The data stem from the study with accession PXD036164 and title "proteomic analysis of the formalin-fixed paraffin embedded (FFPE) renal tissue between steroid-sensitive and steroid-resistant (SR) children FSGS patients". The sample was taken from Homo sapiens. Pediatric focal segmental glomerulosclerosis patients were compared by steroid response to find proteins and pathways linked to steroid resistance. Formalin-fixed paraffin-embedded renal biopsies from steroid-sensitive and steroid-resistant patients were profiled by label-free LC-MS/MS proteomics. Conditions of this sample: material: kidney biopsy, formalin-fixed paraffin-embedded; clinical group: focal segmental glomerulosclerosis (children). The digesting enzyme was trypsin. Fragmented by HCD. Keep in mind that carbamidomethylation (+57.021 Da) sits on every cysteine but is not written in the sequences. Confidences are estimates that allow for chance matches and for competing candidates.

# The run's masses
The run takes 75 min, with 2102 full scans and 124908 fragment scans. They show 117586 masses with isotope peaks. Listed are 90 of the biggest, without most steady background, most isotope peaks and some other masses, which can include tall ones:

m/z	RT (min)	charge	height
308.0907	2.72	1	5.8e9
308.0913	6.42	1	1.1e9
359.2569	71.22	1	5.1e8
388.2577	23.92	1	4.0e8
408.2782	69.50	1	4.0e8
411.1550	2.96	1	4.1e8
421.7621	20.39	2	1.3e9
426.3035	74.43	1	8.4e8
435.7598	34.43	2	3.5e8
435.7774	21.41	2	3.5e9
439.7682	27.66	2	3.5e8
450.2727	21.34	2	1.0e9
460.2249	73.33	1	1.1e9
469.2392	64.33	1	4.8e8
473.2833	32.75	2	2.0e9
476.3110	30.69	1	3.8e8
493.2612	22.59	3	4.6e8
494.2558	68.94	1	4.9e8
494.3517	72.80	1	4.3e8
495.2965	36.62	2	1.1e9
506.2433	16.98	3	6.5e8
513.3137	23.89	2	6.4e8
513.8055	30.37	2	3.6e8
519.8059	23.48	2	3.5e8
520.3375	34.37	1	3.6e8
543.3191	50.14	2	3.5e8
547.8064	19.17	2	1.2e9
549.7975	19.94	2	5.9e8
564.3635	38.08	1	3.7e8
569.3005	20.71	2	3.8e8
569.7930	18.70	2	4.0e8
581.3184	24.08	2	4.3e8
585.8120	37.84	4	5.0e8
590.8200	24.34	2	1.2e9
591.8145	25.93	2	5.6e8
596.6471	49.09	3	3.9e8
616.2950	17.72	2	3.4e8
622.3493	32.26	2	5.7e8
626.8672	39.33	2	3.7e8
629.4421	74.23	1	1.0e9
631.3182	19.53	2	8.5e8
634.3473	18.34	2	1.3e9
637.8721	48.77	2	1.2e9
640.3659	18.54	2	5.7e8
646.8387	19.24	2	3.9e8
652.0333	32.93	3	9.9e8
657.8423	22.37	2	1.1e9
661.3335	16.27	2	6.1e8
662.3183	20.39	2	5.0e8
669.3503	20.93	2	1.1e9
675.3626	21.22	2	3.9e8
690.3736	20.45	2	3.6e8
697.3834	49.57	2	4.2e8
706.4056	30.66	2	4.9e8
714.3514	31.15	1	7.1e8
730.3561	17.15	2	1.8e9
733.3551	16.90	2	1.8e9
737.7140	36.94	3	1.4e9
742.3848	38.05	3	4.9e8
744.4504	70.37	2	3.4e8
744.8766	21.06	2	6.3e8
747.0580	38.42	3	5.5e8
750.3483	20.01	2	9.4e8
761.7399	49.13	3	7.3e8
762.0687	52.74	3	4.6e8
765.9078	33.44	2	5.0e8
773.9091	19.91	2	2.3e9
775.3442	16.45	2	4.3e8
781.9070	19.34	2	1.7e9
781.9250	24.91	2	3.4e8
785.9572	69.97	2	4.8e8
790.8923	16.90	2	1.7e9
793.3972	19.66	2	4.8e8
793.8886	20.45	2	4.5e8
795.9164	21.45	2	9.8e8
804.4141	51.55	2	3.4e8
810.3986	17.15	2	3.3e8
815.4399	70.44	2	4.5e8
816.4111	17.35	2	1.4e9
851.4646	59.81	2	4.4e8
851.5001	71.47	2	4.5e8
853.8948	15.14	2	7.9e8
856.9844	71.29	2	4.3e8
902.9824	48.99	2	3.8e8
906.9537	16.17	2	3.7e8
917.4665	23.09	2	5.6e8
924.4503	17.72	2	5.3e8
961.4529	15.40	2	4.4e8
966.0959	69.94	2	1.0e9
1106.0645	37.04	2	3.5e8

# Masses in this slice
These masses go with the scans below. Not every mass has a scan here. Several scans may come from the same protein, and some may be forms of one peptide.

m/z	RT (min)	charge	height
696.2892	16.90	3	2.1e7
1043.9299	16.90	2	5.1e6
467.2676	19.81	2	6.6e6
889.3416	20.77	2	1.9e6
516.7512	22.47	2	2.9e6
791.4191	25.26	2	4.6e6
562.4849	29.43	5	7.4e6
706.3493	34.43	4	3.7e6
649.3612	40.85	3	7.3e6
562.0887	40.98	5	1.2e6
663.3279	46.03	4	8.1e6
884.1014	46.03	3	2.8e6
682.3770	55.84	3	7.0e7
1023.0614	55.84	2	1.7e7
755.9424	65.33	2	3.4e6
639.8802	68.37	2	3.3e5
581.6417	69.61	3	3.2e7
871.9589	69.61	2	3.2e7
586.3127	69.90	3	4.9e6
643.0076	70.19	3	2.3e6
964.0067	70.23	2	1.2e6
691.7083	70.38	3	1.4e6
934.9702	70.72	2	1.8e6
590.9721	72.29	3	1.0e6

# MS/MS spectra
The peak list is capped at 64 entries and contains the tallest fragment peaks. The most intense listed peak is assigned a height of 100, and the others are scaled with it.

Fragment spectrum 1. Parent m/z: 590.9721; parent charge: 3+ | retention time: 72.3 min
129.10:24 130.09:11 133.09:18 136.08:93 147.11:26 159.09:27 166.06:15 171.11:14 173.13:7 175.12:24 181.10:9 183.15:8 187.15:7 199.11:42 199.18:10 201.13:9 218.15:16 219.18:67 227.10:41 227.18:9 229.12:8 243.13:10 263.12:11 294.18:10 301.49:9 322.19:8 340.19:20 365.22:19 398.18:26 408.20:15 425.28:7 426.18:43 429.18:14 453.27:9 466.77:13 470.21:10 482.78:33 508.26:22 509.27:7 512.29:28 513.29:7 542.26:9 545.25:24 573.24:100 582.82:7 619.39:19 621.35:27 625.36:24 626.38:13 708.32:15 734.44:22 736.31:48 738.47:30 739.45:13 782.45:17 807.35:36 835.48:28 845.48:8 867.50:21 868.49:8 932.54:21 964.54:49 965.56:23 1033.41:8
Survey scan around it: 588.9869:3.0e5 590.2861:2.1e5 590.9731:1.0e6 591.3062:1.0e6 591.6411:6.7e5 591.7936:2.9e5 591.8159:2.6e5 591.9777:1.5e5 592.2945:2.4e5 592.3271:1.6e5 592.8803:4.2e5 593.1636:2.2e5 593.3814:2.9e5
Suggested sequence: (+27.99)-HPYFYAPELLFFAK
ID confidence: good
Protein: Albumin (ALB, P02768)
Interpreted peaks:
129.10 24 y1-H2O
130.09 11 y1-NH3
133.09 18 n/a
136.08 93 imm Y
147.11 26 y1
159.09 27 n/a
166.06 15 b1
171.11 14 n/a
173.13 7 n/a
175.12 24 n/a
181.10 9 n/a
183.15 8 n/a
187.15 7 n/a
199.11 42 internal-PE-CO
199.18 10 internal-LL-CO
201.13 9 y2-NH3
218.15 16 y2
219.18 67 n/a
227.10 41 internal-PE
227.18 9 internal-LL
229.12 8 n/a
243.13 10 internal-EL
263.12 11 b2
294.18 10 n/a
301.49 9 n/a
322.19 8 n/a
340.19 20 internal-PEL
365.22 19 y3
398.18 26 a3
408.20 15 n/a
425.28 7 n/a
426.18 43 b3
429.18 14 n/a
453.27 9 internal-PELL
466.77 13 n/a
470.21 10 n/a
482.78 33 y8++
508.26 22 n/a
509.27 7 n/a
512.29 28 y4
513.29 7 n/a
542.26 9 n/a
545.25 24 a4
573.24 100 b4
582.82 7 n/a
619.39 19 n/a
621.35 27 n/a
625.36 24 y5
626.38 13 n/a
708.32 15 n/a
734.44 22 n/a
736.31 48 b5
738.47 30 n/a
739.45 13 n/a
782.45 17 n/a
807.35 36 b6
835.48 28 n/a
845.48 8 n/a
867.50 21 y7
868.49 8 n/a
932.54 21 n/a
964.54 49 y8
965.56 23 n/a
1033.41 8 n/a

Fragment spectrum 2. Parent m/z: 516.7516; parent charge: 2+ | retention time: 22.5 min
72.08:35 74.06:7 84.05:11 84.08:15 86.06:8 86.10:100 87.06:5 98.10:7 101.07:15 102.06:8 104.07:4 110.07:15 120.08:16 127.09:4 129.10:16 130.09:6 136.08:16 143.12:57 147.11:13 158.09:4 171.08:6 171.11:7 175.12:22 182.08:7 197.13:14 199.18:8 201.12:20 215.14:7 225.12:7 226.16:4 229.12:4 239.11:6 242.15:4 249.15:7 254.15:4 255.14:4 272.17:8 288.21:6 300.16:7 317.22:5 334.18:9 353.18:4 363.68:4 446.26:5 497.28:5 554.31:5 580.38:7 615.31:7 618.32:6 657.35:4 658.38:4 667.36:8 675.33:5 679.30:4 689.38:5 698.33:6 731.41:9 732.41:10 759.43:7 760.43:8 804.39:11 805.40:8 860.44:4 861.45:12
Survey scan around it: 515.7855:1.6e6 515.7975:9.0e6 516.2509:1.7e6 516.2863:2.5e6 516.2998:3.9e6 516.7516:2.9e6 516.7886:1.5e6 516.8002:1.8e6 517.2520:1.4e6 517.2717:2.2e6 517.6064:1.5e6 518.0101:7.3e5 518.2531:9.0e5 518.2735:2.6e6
Suggested sequence: DLEEELER
ID confidence: speculative
Protein: Isoform 6 of Melanoma inhibitory activity protein 2 (MIA2, Q96PC5-7) (or a close relative), if the peptide is right
Interpreted peaks:
72.08 35 n/a
74.06 7 n/a
84.05 11 imm E-H2O
84.08 15 n/a
86.06 8 n/a
86.10 100 imm L/I
87.06 5 n/a
98.10 7 n/a
101.07 15 n/a
102.06 8 imm E
104.07 4 n/a
110.07 15 n/a
120.08 16 n/a
127.09 4 n/a
129.10 16 n/a
130.09 6 n/a
136.08 16 n/a
143.12 57 n/a
147.11 13 n/a
158.09 4 y1-NH3
171.08 6 n/a
171.11 7 n/a
175.12 22 y1
182.08 7 n/a
197.13 14 n/a
199.18 8 n/a
201.12 20 a2
215.14 7 n/a
225.12 7 n/a
226.16 4 n/a
229.12 4 b2
239.11 6 n/a
242.15 4 n/a
249.15 7 n/a
254.15 4 n/a
255.14 4 n/a
272.17 8 n/a
288.21 6 n/a
300.16 7 n/a
317.22 5 n/a
334.18 9 n/a
353.18 4 n/a
363.68 4 n/a
446.26 5 n/a
497.28 5 n/a
554.31 5 n/a
580.38 7 n/a
615.31 7 n/a
618.32 6 n/a
657.35 4 n/a
658.38 4 n/a
667.36 8 n/a
675.33 5 y5
679.30 4 n/a
689.38 5 n/a
698.33 6 n/a
731.41 9 n/a
732.41 10 n/a
759.43 7 n/a
760.43 8 n/a
804.39 11 y6
805.40 8 n/a
860.44 4 n/a
861.45 12 n/a

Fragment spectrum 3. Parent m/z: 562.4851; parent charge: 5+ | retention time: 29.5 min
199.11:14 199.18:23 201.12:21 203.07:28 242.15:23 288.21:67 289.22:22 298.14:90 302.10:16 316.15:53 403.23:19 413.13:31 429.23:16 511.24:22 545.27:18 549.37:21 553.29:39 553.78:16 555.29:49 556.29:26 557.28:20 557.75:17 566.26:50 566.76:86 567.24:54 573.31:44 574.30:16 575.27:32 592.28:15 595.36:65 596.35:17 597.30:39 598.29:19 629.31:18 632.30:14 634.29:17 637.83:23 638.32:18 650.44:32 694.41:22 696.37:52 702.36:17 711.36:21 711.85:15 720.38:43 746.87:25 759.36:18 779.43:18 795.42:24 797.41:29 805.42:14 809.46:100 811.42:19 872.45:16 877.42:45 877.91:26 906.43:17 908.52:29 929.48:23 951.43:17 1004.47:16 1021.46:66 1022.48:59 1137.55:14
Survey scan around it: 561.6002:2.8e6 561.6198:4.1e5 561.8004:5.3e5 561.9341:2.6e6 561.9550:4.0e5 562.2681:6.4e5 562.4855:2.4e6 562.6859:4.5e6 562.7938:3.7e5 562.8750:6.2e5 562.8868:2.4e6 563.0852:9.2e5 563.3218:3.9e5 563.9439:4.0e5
Suggested sequence: LVRPEVDVM(+15.99)CTAFHD(+14.02)NEETFLKK
ID confidence: speculative
Runners-up: LVRPEVDVM(+15.99)CTAFHDNEETFLK(+14.02)K - speculative
Protein: Albumin (ALB, P02768), if the peptide is right
Interpreted peaks under the best match:
199.11 14 n/a
199.18 23 n/a
201.12 21 n/a
203.07 28 n/a
242.15 23 n/a
288.21 67 n/a
289.22 22 n/a
298.14 90 n/a
302.10 16 n/a
316.15 53 n/a
403.23 19 n/a
413.13 31 n/a
429.23 16 n/a
511.24 22 n/a
545.27 18 n/a
549.37 21 n/a
553.29 39 n/a
553.78 16 n/a
555.29 49 n/a
556.29 26 n/a
557.28 20 n/a
557.75 17 n/a
566.26 50 n/a
566.76 86 n/a
567.24 54 n/a
573.31 44 n/a
574.30 16 n/a
575.27 32 n/a
592.28 15 n/a
595.36 65 b5
596.35 17 n/a
597.30 39 n/a
598.29 19 n/a
629.31 18 y10-NH3++
632.30 14 n/a
634.29 17 y15+++
637.83 23 y10++
638.32 18 n/a
650.44 32 n/a
694.41 22 n/a
696.37 52 n/a
702.36 17 y11-H2O++
711.36 21 y11++
711.85 15 n/a
720.38 43 n/a
746.87 25 y12++
759.36 18 b13-NH3++
779.43 18 n/a
795.42 24 n/a
797.41 29 y13++
805.42 14 n/a
809.46 100 b7
811.42 19 n/a
872.45 16 n/a
877.42 45 y14++
877.91 26 n/a
906.43 17 n/a
908.52 29 b8
929.48 23 n/a
951.43 17 n/a
1004.47 16 n/a
1021.46 66 n/a
1022.48 59 b17++
1137.55 14 n/a

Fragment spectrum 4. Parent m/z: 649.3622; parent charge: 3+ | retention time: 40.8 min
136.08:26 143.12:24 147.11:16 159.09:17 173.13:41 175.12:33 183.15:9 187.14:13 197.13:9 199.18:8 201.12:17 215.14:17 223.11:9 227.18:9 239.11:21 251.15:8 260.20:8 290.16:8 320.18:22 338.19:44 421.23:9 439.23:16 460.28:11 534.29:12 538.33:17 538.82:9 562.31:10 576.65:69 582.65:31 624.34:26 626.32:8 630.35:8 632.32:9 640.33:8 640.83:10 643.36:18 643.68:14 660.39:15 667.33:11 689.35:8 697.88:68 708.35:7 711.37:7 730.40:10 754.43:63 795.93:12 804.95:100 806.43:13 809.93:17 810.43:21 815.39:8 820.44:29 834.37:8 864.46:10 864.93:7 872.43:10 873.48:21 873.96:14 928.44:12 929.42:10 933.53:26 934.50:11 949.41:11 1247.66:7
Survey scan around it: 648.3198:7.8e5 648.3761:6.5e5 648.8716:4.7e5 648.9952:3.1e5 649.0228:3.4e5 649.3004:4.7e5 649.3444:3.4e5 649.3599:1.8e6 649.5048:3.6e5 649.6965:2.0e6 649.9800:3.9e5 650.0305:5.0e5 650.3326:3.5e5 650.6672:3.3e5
Suggested sequence: unknown

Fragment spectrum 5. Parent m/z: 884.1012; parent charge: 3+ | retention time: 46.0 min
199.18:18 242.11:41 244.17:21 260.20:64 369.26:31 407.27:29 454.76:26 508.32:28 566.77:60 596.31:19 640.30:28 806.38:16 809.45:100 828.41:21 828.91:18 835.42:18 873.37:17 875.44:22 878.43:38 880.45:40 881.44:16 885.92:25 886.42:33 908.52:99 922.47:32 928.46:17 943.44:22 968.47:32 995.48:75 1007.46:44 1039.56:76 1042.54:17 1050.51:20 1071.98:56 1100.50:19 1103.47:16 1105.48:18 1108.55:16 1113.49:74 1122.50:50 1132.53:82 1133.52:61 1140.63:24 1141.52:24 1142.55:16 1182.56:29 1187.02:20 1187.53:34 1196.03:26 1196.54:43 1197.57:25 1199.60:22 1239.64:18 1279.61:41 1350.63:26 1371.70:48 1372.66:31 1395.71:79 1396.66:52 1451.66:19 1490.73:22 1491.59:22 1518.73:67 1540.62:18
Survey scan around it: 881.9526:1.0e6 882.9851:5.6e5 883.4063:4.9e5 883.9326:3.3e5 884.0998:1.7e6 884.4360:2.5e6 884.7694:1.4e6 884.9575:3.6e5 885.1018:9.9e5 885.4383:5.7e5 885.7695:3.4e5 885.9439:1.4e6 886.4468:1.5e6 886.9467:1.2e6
Suggested sequence: LVRPEVDVMCTAFHDNEETFLK
ID confidence: firm
Protein: Albumin (ALB, P02768)
Interpreted peaks:
199.18 18 n/a
242.11 41 n/a
244.17 21 n/a
260.20 64 y2
369.26 31 b3
407.27 29 y3
454.76 26 b8++
508.32 28 n/a
566.77 60 y9++
596.31 19 n/a
640.30 28 y10++
806.38 16 n/a
809.45 100 b7
828.41 21 b14++
828.91 18 n/a
835.42 18 n/a
873.37 17 n/a
875.44 22 n/a
878.43 38 prec-NH3+++
880.45 40 y7
881.44 16 n/a
885.92 25 b15++
886.42 33 b15++ 13C
908.52 99 b8
922.47 32 n/a
928.46 17 n/a
943.44 22 n/a
968.47 32 n/a
995.48 75 y8
1007.46 44 b17++
1039.56 76 b9
1042.54 17 n/a
1050.51 20 n/a
1071.98 56 b18++
1100.50 19 n/a
1103.47 16 n/a
1105.48 18 n/a
1108.55 16 n/a
1113.49 74 b19-H2O++
1122.50 50 b19++
1132.53 82 y9
1133.52 61 n/a
1140.63 24 n/a
1141.52 24 y19++
1142.55 16 n/a
1182.56 29 b10-NH3
1187.02 20 b20-H2O++
1187.53 34 b20-NH3++
1196.03 26 b20++
1196.54 43 n/a
1197.57 25 n/a
1199.60 22 b10
1239.64 18 n/a
1279.61 41 y10
1350.63 26 y11
1371.70 48 b12
1372.66 31 n/a
1395.71 79 n/a
1396.66 52 n/a
1451.66 19 y12
1490.73 22 n/a
1491.59 22 n/a
1518.73 67 b13
1540.62 18 n/a

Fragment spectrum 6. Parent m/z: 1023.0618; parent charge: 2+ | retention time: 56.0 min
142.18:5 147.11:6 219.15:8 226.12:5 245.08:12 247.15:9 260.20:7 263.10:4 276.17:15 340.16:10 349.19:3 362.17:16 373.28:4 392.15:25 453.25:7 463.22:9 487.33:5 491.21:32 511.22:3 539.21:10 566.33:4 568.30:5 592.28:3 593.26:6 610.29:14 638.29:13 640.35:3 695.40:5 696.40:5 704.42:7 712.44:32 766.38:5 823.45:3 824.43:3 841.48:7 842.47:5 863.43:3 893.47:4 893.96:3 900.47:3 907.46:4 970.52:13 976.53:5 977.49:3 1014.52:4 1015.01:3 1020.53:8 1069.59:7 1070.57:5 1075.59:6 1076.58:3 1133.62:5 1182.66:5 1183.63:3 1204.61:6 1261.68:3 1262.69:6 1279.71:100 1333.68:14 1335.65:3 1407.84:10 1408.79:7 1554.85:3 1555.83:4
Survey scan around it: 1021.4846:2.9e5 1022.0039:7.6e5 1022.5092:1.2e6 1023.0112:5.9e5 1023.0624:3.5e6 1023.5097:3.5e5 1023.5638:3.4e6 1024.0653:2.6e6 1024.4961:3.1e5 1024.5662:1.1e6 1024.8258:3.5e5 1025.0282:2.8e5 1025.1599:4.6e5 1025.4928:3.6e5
Suggested sequence: VFDEFKPLVEEPQNLIK
ID confidence: firm
Protein: Albumin (ALB, P02768)
Interpreted peaks:
142.18 5 n/a
147.11 6 y1
219.15 8 a2
226.12 5 internal-PQ
245.08 12 internal-DE
247.15 9 b2
260.20 7 y2
263.10 4 n/a
276.17 15 internal-FK
340.16 10 internal-PQN
349.19 3 n/a
362.17 16 b3
373.28 4 y3
392.15 25 internal-FDE
453.25 7 internal-PQNL
463.22 9 a4
487.33 5 y4
491.21 32 b4
511.22 3 n/a
539.21 10 n/a
566.33 4 internal-PQNLI
568.30 5 internal-PLVEE
592.28 3 n/a
593.26 6 n/a
610.29 14 a5
638.29 13 b5
640.35 3 y11++
695.40 5 y6-NH3
696.40 5 n/a
704.42 7 y12++
712.44 32 y6
766.38 5 b6
823.45 3 n/a
824.43 3 n/a
841.48 7 y7
842.47 5 y14++
863.43 3 b7
893.47 4 b15++
893.96 3 n/a
900.47 3 n/a
907.46 4 n/a
970.52 13 y8
976.53 5 b8
977.49 3 n/a
1014.52 4 prec-NH3++
1015.01 3 n/a
1020.53 8 n/a
1069.59 7 y9
1070.57 5 n/a
1075.59 6 b9
1076.58 3 n/a
1133.62 5 n/a
1182.66 5 y10
1183.63 3 n/a
1204.61 6 b10
1261.68 3 n/a
1262.69 6 y11-NH3
1279.71 100 y11
1333.68 14 b11
1335.65 3 n/a
1407.84 10 y12
1408.79 7 n/a
1554.85 3 n/a
1555.83 4 n/a

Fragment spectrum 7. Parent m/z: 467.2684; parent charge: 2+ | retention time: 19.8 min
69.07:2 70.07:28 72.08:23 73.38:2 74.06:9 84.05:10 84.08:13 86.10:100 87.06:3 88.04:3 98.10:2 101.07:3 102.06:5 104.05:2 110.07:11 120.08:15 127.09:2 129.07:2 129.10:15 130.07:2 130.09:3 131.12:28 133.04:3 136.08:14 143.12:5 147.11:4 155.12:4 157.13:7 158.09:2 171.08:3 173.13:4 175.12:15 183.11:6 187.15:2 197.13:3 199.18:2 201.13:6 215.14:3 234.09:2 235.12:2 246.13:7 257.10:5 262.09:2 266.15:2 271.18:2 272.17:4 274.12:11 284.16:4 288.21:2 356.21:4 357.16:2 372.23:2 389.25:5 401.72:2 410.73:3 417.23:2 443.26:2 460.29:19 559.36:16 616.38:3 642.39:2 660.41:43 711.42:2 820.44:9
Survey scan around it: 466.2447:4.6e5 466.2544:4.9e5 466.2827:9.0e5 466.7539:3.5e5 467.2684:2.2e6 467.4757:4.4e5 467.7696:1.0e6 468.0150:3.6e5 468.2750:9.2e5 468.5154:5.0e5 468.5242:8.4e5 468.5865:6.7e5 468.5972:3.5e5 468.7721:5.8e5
Suggested sequence: LCTVATLR
ID confidence: firm
Protein: Albumin (ALB, P02768)
Interpreted peaks:
69.07 2 n/a
70.07 28 n/a
72.08 23 imm V
73.38 2 n/a
74.06 9 imm T
84.05 10 n/a
84.08 13 n/a
86.10 100 imm L/I
87.06 3 n/a
88.04 3 n/a
98.10 2 n/a
101.07 3 n/a
102.06 5 n/a
104.05 2 n/a
110.07 11 n/a
120.08 15 n/a
127.09 2 n/a
129.07 2 n/a
129.10 15 n/a
130.07 2 n/a
130.09 3 n/a
131.12 28 n/a
133.04 3 imm C(cam)
136.08 14 n/a
143.12 5 n/a
147.11 4 n/a
155.12 4 n/a
157.13 7 n/a
158.09 2 y1-NH3
171.08 3 n/a
173.13 4 internal-TV-CO
175.12 15 y1
183.11 6 internal-TV-H2O
187.15 2 n/a
197.13 3 n/a
199.18 2 n/a
201.13 6 internal-TV
215.14 3 n/a
234.09 2 internal-CT-CO
235.12 2 n/a
246.13 7 a2
257.10 5 n/a
262.09 2 internal-CT
266.15 2 n/a
271.18 2 y2-NH3
272.17 4 n/a
274.12 11 b2
284.16 4 n/a
288.21 2 y2
356.21 4 n/a
357.16 2 b3-H2O
372.23 2 y3-NH3
389.25 5 y3
401.72 2 n/a
410.73 3 n/a
417.23 2 n/a
443.26 2 y4-NH3
460.29 19 y4
559.36 16 y5
616.38 3 n/a
642.39 2 y6-H2O
660.41 43 y6
711.42 2 n/a
820.44 9 y7

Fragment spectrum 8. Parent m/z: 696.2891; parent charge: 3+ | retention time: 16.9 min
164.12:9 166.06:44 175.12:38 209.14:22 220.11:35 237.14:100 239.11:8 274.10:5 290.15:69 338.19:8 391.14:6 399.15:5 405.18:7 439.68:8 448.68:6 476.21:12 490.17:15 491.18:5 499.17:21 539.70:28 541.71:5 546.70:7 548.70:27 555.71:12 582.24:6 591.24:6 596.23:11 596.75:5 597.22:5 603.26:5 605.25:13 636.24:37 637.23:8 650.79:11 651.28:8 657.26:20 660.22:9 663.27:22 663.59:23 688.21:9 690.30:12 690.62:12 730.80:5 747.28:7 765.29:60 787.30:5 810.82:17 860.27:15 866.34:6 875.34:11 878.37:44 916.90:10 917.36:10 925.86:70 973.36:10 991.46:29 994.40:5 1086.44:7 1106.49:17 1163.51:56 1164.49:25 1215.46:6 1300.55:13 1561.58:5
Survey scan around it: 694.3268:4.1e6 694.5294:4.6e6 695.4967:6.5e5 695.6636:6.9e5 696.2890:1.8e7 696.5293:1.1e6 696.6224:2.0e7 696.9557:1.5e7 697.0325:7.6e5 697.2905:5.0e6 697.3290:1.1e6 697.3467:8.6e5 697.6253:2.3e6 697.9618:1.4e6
Suggested sequence: VHTECCHGDLLECADDR
ID confidence: firm
Protein: Albumin (ALB, P02768)
Interpreted peaks:
164.12 9 n/a
166.06 44 n/a
175.12 38 y1
209.14 22 a2
220.11 35 n/a
237.14 100 b2
239.11 8 internal-HT
274.10 5 n/a
290.15 69 y2
338.19 8 b3
391.14 6 n/a
399.15 5 n/a
405.18 7 y3
439.68 8 n/a
448.68 6 n/a
476.21 12 y4
490.17 15 n/a
491.18 5 b8++
499.17 21 n/a
539.70 28 b9-H2O++
541.71 5 n/a
546.70 7 n/a
548.70 27 b9++
555.71 12 n/a
582.24 6 y10++
591.24 6 n/a
596.23 11 b10-H2O++
596.75 5 n/a
597.22 5 n/a
603.26 5 n/a
605.25 13 b10++
636.24 37 y5
637.23 8 n/a
650.79 11 y11++
651.28 8 n/a
657.26 20 n/a
660.22 9 n/a
663.27 22 y16+++
663.59 23 n/a
688.21 9 n/a
690.30 12 n/a
690.62 12 prec-NH3+++
730.80 5 y12++
747.28 7 y6-H2O
765.29 60 y6
787.30 5 b6
810.82 17 y13++
860.27 15 n/a
866.34 6 y14-H2O++
875.34 11 y14++
878.37 44 y7
916.90 10 n/a
917.36 10 y15-NH3++
925.86 70 y15++
973.36 10 n/a
991.46 29 y8
994.40 5 y16++
1086.44 7 n/a
1106.49 17 y9
1163.51 56 y10
1164.49 25 n/a
1215.46 6 n/a
1300.55 13 y11
1561.58 5 n/a

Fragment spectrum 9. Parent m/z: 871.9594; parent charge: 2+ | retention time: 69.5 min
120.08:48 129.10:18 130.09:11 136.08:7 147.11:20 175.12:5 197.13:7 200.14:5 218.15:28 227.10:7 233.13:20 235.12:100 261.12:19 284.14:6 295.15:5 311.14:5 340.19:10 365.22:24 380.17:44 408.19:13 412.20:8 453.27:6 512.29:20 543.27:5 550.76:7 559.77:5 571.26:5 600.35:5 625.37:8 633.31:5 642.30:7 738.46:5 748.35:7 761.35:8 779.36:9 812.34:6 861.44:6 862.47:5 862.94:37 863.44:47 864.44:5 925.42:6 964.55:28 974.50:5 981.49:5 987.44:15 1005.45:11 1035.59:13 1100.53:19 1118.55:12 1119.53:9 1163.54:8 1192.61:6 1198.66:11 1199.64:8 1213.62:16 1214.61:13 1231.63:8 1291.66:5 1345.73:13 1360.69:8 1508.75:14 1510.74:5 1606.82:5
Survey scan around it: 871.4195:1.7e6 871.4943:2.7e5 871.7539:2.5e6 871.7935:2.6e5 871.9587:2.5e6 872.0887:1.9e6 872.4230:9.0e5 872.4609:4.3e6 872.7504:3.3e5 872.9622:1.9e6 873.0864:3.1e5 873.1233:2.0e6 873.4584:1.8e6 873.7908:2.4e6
Relative to scan 1, this peptide measures about 27.99 Da lighter. Recurring here: that scan's y1, y2, y3, y4, y5 and y8. Moved by the same mass: scan 1's b2 to 235.12, b6 to 779.36.
Suggested sequence: HPYFYAPELLFFAK
ID confidence: firm
Protein: Albumin (ALB, P02768)
Interpreted peaks:
120.08 48 imm F
129.10 18 y1-H2O
130.09 11 y1-NH3
136.08 7 imm Y
147.11 20 y1
175.12 5 n/a
197.13 7 n/a
200.14 5 y2-H2O
218.15 28 y2
227.10 7 internal-PE
233.13 20 n/a
235.12 100 b2
261.12 19 n/a
284.14 6 n/a
295.15 5 internal-FF
311.14 5 internal-YF
340.19 10 internal-PEL
365.22 24 y3
380.17 44 b3-H2O
408.19 13 internal-PYF
412.20 8 n/a
453.27 6 internal-PELL
512.29 20 y4
543.27 5 n/a
550.76 7 b9-H2O++
559.77 5 b9++
571.26 5 internal-PYFY
600.35 5 internal-PELLF
625.37 8 y5
633.31 5 n/a
642.30 7 n/a
738.46 5 y6
748.35 7 n/a
761.35 8 b6-H2O
779.36 9 b6
812.34 6 n/a
861.44 6 n/a
862.47 5 n/a
862.94 37 prec-H2O++
863.44 47 prec-NH3++
864.44 5 n/a
925.42 6 n/a
964.55 28 y8
974.50 5 n/a
981.49 5 n/a
987.44 15 b8-H2O
1005.45 11 b8
1035.59 13 y9
1100.53 19 b9-H2O
1118.55 12 b9
1119.53 9 n/a
1163.54 8 n/a
1192.61 6 n/a
1198.66 11 y10
1199.64 8 n/a
1213.62 16 b10-H2O
1214.61 13 n/a
1231.63 8 b10
1291.66 5 n/a
1345.73 13 y11
1360.69 8 b11-H2O
1508.75 14 n/a
1510.74 5 n/a
1606.82 5 n/a

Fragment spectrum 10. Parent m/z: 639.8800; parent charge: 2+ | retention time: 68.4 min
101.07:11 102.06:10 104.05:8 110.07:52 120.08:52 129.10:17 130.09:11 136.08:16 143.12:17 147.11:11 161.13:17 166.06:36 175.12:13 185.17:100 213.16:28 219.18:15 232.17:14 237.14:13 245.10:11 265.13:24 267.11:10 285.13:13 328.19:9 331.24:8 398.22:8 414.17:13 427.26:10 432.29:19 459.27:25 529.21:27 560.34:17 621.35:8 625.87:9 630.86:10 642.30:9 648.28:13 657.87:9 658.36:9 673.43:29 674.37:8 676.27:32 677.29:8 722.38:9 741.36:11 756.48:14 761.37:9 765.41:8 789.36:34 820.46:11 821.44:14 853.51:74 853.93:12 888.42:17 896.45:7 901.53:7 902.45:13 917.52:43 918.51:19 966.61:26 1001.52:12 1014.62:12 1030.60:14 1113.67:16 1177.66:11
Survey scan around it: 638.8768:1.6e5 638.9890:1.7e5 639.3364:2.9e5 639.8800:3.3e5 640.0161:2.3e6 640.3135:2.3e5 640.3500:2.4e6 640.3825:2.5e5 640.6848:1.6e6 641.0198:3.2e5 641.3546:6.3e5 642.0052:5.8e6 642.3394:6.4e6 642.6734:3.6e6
Suggested sequence: (+27.99)-HVLDTLIQLAK
ID confidence: fair
Protein: E3 ubiquitin-protein ligase HUWE1 (HUWE1, Q7Z6Z7), if the peptide is right
Interpreted peaks:
101.07 11 imm Q
102.06 10 n/a
104.05 8 n/a
110.07 52 imm H
120.08 52 n/a
129.10 17 y1-H2O
130.09 11 y1-NH3
136.08 16 n/a
143.12 17 n/a
147.11 11 y1
161.13 17 n/a
166.06 36 b1
175.12 13 n/a
185.17 100 n/a
213.16 28 n/a
219.18 15 n/a
232.17 14 n/a
237.14 13 a2
245.10 11 n/a
265.13 24 b2
267.11 10 n/a
285.13 13 n/a
328.19 9 n/a
331.24 8 y3
398.22 8 n/a
414.17 13 n/a
427.26 10 n/a
432.29 19 n/a
459.27 25 n/a
529.21 27 n/a
560.34 17 n/a
621.35 8 n/a
625.87 9 n/a
630.86 10 prec-H2O++
642.30 9 n/a
648.28 13 n/a
657.87 9 n/a
658.36 9 n/a
673.43 29 n/a
674.37 8 n/a
676.27 32 n/a
677.29 8 n/a
722.38 9 n/a
741.36 11 n/a
756.48 14 n/a
761.37 9 n/a
765.41 8 n/a
789.36 34 n/a
820.46 11 b7
821.44 14 n/a
853.51 74 n/a
853.93 12 n/a
888.42 17 n/a
896.45 7 n/a
901.53 7 y8
902.45 13 n/a
917.52 43 n/a
918.51 19 n/a
966.61 26 n/a
1001.52 12 n/a
1014.62 12 y9
1030.60 14 n/a
1113.67 16 y10
1177.66 11 n/a

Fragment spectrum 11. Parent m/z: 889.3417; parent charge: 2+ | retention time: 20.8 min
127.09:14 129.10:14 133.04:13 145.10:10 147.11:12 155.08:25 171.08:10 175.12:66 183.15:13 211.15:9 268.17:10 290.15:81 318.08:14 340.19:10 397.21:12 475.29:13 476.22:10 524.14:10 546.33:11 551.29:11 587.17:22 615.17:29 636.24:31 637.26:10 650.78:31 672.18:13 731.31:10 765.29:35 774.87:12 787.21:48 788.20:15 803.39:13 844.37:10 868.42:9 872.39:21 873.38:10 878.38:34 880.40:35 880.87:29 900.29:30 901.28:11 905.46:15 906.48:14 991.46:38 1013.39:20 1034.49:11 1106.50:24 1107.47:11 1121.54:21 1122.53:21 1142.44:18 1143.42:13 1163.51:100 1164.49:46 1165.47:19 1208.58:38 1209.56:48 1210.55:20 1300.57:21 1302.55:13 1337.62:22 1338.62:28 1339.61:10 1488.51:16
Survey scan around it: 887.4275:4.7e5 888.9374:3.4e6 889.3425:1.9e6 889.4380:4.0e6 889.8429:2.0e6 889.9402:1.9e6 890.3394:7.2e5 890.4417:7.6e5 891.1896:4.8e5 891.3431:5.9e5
Compared with scan 8, this peptide measures about 309.18 Da lighter. Recurring here: scan 8's y5, y6, y7, y8, y9, y10, y11 and y11++.
Suggested sequence: (+27.99)-ECCHGDLLECADDR
ID confidence: good
Protein: Albumin (ALB, P02768)
Interpreted peaks:
127.09 14 n/a
129.10 14 n/a
133.04 13 imm C(cam)
145.10 10 n/a
147.11 12 n/a
155.08 25 n/a
171.08 10 n/a
175.12 66 y1
183.15 13 n/a
211.15 9 n/a
268.17 10 n/a
290.15 81 y2
318.08 14 b2
340.19 10 n/a
397.21 12 n/a
475.29 13 n/a
476.22 10 y4
524.14 10 n/a
546.33 11 n/a
551.29 11 n/a
587.17 22 n/a
615.17 29 b4
636.24 31 y5
637.26 10 n/a
650.78 31 y11++
672.18 13 b5
731.31 10 n/a
765.29 35 y6
774.87 12 n/a
787.21 48 b6
788.20 15 n/a
803.39 13 n/a
844.37 10 n/a
868.42 9 n/a
872.39 21 n/a
873.38 10 n/a
878.38 34 y7
880.40 35 n/a
880.87 29 n/a
900.29 30 b7
901.28 11 n/a
905.46 15 n/a
906.48 14 n/a
991.46 38 y8
1013.39 20 b8
1034.49 11 n/a
1106.50 24 y9
1107.47 11 n/a
1121.54 21 n/a
1122.53 21 n/a
1142.44 18 b9
1143.42 13 n/a
1163.51 100 y10
1164.49 46 n/a
1165.47 19 n/a
1208.58 38 n/a
1209.56 48 n/a
1210.55 20 n/a
1300.57 21 y11
1302.55 13 n/a
1337.62 22 n/a
1338.62 28 n/a
1339.61 10 n/a
1488.51 16 b12

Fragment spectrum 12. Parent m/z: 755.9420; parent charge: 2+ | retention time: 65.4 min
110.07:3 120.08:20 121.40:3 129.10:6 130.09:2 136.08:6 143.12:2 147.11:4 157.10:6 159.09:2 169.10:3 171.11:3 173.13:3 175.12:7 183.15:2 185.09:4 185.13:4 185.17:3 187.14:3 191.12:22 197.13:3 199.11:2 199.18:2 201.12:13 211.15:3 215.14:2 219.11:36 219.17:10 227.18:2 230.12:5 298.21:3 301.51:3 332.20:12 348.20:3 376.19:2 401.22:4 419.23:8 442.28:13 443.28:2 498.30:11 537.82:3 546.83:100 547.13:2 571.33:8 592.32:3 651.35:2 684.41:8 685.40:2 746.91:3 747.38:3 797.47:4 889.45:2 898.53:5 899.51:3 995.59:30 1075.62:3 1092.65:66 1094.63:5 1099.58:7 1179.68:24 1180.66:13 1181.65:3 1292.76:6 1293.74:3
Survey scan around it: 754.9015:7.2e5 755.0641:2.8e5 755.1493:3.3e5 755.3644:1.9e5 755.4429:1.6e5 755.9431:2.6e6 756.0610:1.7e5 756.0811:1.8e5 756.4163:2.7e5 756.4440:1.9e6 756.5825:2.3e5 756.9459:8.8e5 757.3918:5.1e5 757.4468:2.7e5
Suggested sequence: AFLSPPTLLEGPLR
ID confidence: firm
Protein: Isoform 6 of Melanoma inhibitory activity protein 2 (MIA2, Q96PC5-7) (or a close relative)
Interpreted peaks:
110.07 3 n/a
120.08 20 imm F
121.40 3 n/a
129.10 6 n/a
130.09 2 n/a
136.08 6 n/a
143.12 2 n/a
147.11 4 n/a
157.10 6 internal-SP-CO
159.09 2 n/a
169.10 3 n/a
171.11 3 internal-PT-CO
173.13 3 internal-LS-CO
175.12 7 y1
183.15 2 internal-PL-CO
185.09 4 internal-SP
185.13 4 n/a
185.17 3 n/a
187.14 3 internal-TL-CO
191.12 22 a2
197.13 3 internal-TL-H2O
199.11 2 internal-PT
199.18 2 internal-LL-CO
201.12 13 internal-LS
211.15 3 internal-PL
215.14 2 internal-TL
219.11 36 b2
219.17 10 n/a
227.18 2 internal-LL
230.12 5 n/a
298.21 3 n/a
301.51 3 n/a
332.20 12 b3
348.20 3 internal-FLS
376.19 2 n/a
401.22 4 b4-H2O
419.23 8 b4
442.28 13 y4
443.28 2 n/a
498.30 11 y9++
537.82 3 y10-H2O++
546.83 100 y10++
547.13 2 n/a
571.33 8 y5
592.32 3 n/a
651.35 2 n/a
684.41 8 y6
685.40 2 n/a
746.91 3 n/a
747.38 3 n/a
797.47 4 n/a
889.45 2 n/a
898.53 5 y8
899.51 3 n/a
995.59 30 y9
1075.62 3 y10-NH3
1092.65 66 y10
1094.63 5 n/a
1099.58 7 n/a
1179.68 24 y11
1180.66 13 n/a
1181.65 3 n/a
1292.76 6 y12
1293.74 3 n/a

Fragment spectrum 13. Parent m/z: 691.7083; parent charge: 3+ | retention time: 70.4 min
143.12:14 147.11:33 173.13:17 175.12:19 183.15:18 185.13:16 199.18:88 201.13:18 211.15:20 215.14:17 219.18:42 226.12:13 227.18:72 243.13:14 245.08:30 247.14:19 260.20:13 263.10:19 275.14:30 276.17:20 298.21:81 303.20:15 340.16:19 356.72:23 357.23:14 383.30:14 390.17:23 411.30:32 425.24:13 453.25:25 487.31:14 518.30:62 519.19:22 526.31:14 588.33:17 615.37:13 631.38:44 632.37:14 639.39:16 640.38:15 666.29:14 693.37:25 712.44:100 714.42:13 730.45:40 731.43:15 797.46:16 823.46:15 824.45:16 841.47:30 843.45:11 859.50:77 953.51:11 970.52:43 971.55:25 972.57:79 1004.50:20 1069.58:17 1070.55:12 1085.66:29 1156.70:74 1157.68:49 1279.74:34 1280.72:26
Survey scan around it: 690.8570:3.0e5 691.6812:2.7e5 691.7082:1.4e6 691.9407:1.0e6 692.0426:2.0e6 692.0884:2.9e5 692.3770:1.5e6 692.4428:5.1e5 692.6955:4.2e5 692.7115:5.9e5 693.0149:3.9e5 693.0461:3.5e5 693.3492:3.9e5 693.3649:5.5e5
Compared with scan 6, the neutral mass is about 27.99 Da heavier. Recurring here: scan 6's y1, y2, y6, y7, y8 and y9. Moved by the same mass: scan 6's b2 to 275.14, b3 to 390.17, b5 to 666.29.
Suggested sequence: (+27.99)-VFDEFKPLVEEPQNLIK
ID confidence: fair
Protein: Albumin (ALB, P02768), if the peptide is right
Interpreted peaks:
143.12 14 n/a
147.11 33 y1
173.13 17 n/a
175.12 19 n/a
183.15 18 n/a
185.13 16 n/a
199.18 88 n/a
201.13 18 n/a
211.15 20 n/a
215.14 17 n/a
219.18 42 n/a
226.12 13 n/a
227.18 72 n/a
243.13 14 n/a
245.08 30 n/a
247.14 19 a2
260.20 13 y2
263.10 19 n/a
275.14 30 b2
276.17 20 n/a
298.21 81 n/a
303.20 15 n/a
340.16 19 internal-PQN
356.72 23 y6++
357.23 14 n/a
383.30 14 n/a
390.17 23 b3
411.30 32 n/a
425.24 13 n/a
453.25 25 internal-PQNL
487.31 14 n/a
518.30 62 n/a
519.19 22 n/a
526.31 14 n/a
588.33 17 n/a
615.37 13 y5
631.38 44 n/a
632.37 14 n/a
639.39 16 n/a
640.38 15 y11++
666.29 14 b5
693.37 25 n/a
712.44 100 y6
714.42 13 n/a
730.45 40 n/a
731.43 15 n/a
797.46 16 n/a
823.46 15 y7-H2O
824.45 16 y7-NH3
841.47 30 y7
843.45 11 n/a
859.50 77 n/a
953.51 11 y8-NH3
970.52 43 y8
971.55 25 n/a
972.57 79 n/a
1004.50 20 b8
1069.58 17 y9
1070.55 12 n/a
1085.66 29 n/a
1156.70 74 n/a
1157.68 49 n/a
1279.74 34 y11
1280.72 26 n/a

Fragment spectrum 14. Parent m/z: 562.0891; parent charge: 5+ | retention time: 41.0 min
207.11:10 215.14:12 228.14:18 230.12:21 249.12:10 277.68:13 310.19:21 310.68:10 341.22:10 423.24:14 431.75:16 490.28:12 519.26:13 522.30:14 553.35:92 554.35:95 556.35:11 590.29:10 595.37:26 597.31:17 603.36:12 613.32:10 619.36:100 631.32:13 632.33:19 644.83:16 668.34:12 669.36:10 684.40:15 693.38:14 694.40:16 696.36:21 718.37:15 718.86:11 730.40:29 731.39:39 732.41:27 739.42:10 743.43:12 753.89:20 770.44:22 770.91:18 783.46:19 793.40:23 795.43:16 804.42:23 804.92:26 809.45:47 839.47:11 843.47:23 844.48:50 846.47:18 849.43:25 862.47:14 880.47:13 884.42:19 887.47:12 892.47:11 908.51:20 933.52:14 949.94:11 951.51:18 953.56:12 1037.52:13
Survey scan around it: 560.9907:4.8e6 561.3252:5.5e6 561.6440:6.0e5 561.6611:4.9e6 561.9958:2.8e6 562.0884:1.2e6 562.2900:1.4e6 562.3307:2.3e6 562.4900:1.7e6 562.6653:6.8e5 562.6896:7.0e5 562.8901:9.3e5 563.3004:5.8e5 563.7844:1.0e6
Suggested sequence: unknown

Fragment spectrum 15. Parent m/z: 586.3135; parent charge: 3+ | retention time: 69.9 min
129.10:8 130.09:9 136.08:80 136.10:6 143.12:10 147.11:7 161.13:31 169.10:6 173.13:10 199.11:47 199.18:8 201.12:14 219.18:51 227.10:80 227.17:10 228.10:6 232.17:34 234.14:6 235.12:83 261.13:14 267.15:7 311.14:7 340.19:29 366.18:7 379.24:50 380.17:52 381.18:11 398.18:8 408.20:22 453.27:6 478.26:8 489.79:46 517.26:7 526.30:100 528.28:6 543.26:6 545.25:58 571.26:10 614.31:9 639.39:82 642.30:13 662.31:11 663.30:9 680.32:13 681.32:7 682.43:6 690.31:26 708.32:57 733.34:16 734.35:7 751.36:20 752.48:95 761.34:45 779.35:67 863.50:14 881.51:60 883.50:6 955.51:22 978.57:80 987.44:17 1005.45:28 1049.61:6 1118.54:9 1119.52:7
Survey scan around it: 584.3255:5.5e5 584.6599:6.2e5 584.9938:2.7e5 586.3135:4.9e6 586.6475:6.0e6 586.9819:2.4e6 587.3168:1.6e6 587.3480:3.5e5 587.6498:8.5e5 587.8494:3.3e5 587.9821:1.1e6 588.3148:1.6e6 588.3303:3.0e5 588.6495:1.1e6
Suggested sequence: unknown

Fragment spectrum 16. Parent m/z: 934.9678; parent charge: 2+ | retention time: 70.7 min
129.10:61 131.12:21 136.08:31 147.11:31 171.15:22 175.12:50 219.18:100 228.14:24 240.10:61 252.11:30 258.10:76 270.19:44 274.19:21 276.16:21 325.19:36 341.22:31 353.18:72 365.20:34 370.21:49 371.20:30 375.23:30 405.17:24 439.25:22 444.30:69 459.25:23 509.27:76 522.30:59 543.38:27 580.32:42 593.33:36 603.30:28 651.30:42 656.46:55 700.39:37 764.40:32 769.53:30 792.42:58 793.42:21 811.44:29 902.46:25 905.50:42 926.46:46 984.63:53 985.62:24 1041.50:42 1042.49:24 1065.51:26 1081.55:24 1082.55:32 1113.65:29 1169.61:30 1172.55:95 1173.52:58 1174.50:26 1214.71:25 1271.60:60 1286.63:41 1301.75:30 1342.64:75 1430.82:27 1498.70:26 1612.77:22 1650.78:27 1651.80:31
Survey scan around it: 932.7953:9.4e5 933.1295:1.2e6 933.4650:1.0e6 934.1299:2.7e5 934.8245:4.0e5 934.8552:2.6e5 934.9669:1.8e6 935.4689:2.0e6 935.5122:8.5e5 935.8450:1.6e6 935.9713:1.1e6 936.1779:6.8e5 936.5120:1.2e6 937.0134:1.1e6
Suggested sequence: EQLK(+27.99)AVMDDFAAFVEK
ID confidence: good
Protein: Albumin (ALB, P02768)
Interpreted peaks:
129.10 61 y1-H2O
131.12 21 n/a
136.08 31 n/a
147.11 31 y1
171.15 22 n/a
175.12 50 n/a
219.18 100 n/a
228.14 24 n/a
240.10 61 b2-H2O
252.11 30 n/a
258.10 76 b2
270.19 44 n/a
274.19 21 n/a
276.16 21 y2
325.19 36 n/a
341.22 31 internal-LK(+27.99)A
353.18 72 b3-H2O
365.20 34 n/a
370.21 49 n/a
371.20 30 b3
375.23 30 y3
405.17 24 n/a
439.25 22 n/a
444.30 69 n/a
459.25 23 n/a
509.27 76 b4-H2O
522.30 59 y4
543.38 27 n/a
580.32 42 n/a
593.33 36 y5
603.30 28 n/a
651.30 42 n/a
656.46 55 n/a
700.39 37 n/a
764.40 32 n/a
769.53 30 n/a
792.42 58 n/a
793.42 21 y7-H2O
811.44 29 y7
902.46 25 n/a
905.50 42 n/a
926.46 46 y8
984.63 53 n/a
985.62 24 n/a
1041.50 42 y9
1042.49 24 n/a
1065.51 26 n/a
1081.55 24 n/a
1082.55 32 n/a
1113.65 29 n/a
1169.61 30 n/a
1172.55 95 y10
1173.52 58 n/a
1174.50 26 n/a
1214.71 25 n/a
1271.60 60 y11
1286.63 41 n/a
1301.75 30 n/a
1342.64 75 y12
1430.82 27 n/a
1498.70 26 y13
1612.77 22 n/a
1650.78 27 n/a
1651.80 31 n/a

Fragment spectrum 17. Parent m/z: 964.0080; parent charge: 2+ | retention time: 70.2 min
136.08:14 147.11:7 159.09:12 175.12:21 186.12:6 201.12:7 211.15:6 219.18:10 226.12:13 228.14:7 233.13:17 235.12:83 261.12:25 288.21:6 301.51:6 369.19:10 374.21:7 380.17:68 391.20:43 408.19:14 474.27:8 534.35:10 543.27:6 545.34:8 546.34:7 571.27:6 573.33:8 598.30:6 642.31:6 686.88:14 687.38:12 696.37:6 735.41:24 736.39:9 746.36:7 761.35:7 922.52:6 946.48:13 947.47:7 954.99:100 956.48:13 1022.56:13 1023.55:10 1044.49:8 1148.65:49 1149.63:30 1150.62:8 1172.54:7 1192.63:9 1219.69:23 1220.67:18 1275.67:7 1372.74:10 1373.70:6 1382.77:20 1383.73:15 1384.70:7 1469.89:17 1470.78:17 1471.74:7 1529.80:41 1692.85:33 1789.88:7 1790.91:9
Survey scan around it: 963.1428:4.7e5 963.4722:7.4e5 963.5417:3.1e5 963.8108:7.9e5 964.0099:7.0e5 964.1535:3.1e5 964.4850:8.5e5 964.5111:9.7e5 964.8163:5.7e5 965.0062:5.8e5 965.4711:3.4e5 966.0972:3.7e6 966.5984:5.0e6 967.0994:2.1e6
Relative to scan 9, this peptide measures about 184.10 Da heavier. Shared peaks include scan 9's b2. Shifted by that mass: scan 9's y4 to 696.37 (y5 here), y8 to 1148.65 (y9 here), y9 to 1219.69 (y10 here), y10 to 1382.77 (y11 here), y11 to 1529.80 (y12 here).
Suggested sequence: HPYFYAPELLFFAK(+27.99)R
ID confidence: good
Protein: Albumin (ALB, P02768)
Interpreted peaks:
136.08 14 imm Y
147.11 7 n/a
159.09 12 n/a
175.12 21 y1
186.12 6 n/a
201.12 7 n/a
211.15 6 n/a
219.18 10 n/a
226.12 13 n/a
228.14 7 internal-AK(+27.99)
233.13 17 internal-PY-CO
235.12 83 b2
261.12 25 internal-PY
288.21 6 n/a
301.51 6 n/a
369.19 10 n/a
374.21 7 n/a
380.17 68 b3-H2O
391.20 43 n/a
408.19 14 internal-PYF
474.27 8 n/a
534.35 10 n/a
543.27 6 n/a
545.34 8 n/a
546.34 7 n/a
571.27 6 n/a
573.33 8 n/a
598.30 6 n/a
642.31 6 n/a
686.88 14 n/a
687.38 12 n/a
696.37 6 y5
735.41 24 n/a
736.39 9 n/a
746.36 7 n/a
761.35 7 b6-H2O
922.52 6 n/a
946.48 13 n/a
947.47 7 n/a
954.99 100 prec-H2O++
956.48 13 n/a
1022.56 13 n/a
1023.55 10 n/a
1044.49 8 n/a
1148.65 49 y9
1149.63 30 n/a
1150.62 8 n/a
1172.54 7 n/a
1192.63 9 n/a
1219.69 23 y10
1220.67 18 n/a
1275.67 7 n/a
1372.74 10 n/a
1373.70 6 n/a
1382.77 20 y11
1383.73 15 n/a
1384.70 7 n/a
1469.89 17 n/a
1470.78 17 n/a
1471.74 7 n/a
1529.80 41 y12
1692.85 33 y13
1789.88 7 n/a
1790.91 9 n/a

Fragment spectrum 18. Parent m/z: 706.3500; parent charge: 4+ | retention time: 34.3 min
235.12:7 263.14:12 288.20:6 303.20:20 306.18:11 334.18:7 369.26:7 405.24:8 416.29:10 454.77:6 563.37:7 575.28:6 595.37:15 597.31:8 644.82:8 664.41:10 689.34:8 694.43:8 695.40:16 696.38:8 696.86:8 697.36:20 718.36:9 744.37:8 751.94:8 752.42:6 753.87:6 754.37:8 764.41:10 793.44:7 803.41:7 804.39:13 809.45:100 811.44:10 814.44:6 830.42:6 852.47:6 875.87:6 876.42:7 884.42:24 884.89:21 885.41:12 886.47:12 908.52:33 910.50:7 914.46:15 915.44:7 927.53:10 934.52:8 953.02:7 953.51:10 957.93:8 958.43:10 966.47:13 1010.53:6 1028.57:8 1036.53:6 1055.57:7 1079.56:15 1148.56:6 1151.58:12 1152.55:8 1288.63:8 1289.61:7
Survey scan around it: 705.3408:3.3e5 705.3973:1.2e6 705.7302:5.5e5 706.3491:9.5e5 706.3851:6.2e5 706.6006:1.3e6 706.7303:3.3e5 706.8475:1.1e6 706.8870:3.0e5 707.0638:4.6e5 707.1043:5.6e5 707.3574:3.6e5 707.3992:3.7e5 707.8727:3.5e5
Compared with scan 5, this peptide measures about 172.09 Da heavier. Shared peaks include that scan's b3, b7, b8 and b8++.
Suggested sequence: LVRPEVDVM(+15.99)CTAFHDNEETFLK(+27.99)K
ID confidence: good
Protein: Albumin (ALB, P02768)
Interpreted peaks:
235.12 7 n/a
263.14 12 n/a
288.20 6 n/a
303.20 20 y2
306.18 11 n/a
334.18 7 n/a
369.26 7 b3
405.24 8 b7++
416.29 10 y3
454.77 6 b8++
563.37 7 y4
575.28 6 n/a
595.37 15 b5
597.31 8 n/a
644.82 8 y10++
664.41 10 y5
689.34 8 n/a
694.43 8 b6
695.40 16 n/a
696.38 8 n/a
696.86 8 n/a
697.36 20 n/a
718.36 9 y11++
744.37 8 n/a
751.94 8 n/a
752.42 6 n/a
753.87 6 y12++
754.37 8 y12++ 13C
764.41 10 n/a
793.44 7 y6
803.41 7 n/a
804.39 13 y13++
809.45 100 b7
811.44 10 n/a
814.44 6 n/a
830.42 6 n/a
852.47 6 n/a
875.87 6 n/a
876.42 7 n/a
884.42 24 y14++
884.89 21 n/a
885.41 12 b15-NH3++
886.47 12 n/a
908.52 33 b8
910.50 7 n/a
914.46 15 n/a
915.44 7 n/a
927.53 10 n/a
934.52 8 n/a
953.02 7 n/a
953.51 10 n/a
957.93 8 y15++
958.43 10 y15++ 13C
966.47 13 n/a
1010.53 6 n/a
1028.57 8 n/a
1036.53 6 y8
1055.57 7 b9
1079.56 15 n/a
1148.56 6 n/a
1151.58 12 y9
1152.55 8 n/a
1288.63 8 y10
1289.61 7 n/a

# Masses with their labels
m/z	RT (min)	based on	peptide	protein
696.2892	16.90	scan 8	VHTECCHGDLLECADDR	ALB
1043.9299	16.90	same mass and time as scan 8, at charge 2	VHTECCHGDLLECADDR	ALB
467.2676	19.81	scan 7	LCTVATLR	ALB
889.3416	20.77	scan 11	(+27.99)-ECCHGDLLECADDR	ALB
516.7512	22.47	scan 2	DLEEELER (only a guess)	MIA2 (or a close relative), if the peptide is right
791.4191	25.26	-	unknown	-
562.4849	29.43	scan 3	LVRPEVDVM(+15.99)CTAFHD(+14.02)NEETFLKK (only a guess)	ALB, if the peptide is right
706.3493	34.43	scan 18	LVRPEVDVM(+15.99)CTAFHDNEETFLK(+27.99)K	ALB
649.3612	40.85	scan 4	unknown	-
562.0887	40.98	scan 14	unknown	-
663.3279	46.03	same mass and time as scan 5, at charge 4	LVRPEVDVMCTAFHDNEETFLK	ALB
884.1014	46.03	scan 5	LVRPEVDVMCTAFHDNEETFLK	ALB
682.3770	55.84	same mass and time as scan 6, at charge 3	VFDEFKPLVEEPQNLIK	ALB
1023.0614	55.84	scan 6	VFDEFKPLVEEPQNLIK	ALB
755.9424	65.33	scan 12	AFLSPPTLLEGPLR	MIA2 (or a close relative)
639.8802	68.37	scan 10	(+27.99)-HVLDTLIQLAK (uncertain)	HUWE1, if the peptide is right
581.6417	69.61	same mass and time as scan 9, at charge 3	HPYFYAPELLFFAK	ALB
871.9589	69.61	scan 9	HPYFYAPELLFFAK	ALB
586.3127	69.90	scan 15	unknown	-
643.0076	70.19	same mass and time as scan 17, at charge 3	HPYFYAPELLFFAK(+27.99)R	ALB
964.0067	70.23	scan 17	HPYFYAPELLFFAK(+27.99)R	ALB
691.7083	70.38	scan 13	(+27.99)-VFDEFKPLVEEPQNLIK (uncertain)	ALB, if the peptide is right
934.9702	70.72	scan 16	EQLK(+27.99)AVMDDFAAFVEK	ALB
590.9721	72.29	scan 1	(+27.99)-HPYFYAPELLFFAK	ALB

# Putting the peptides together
- Scans 1, 5, 6, 7, 8, 9, 11, 16, 17 and 18: 9 peptides of Albumin (ALB, P02768). These scans cover residues 98-105, 139-161, 170-184, 265-281, 397-413 and 566-581 of its 609 residues. Scans 3 and 13 may belong here too.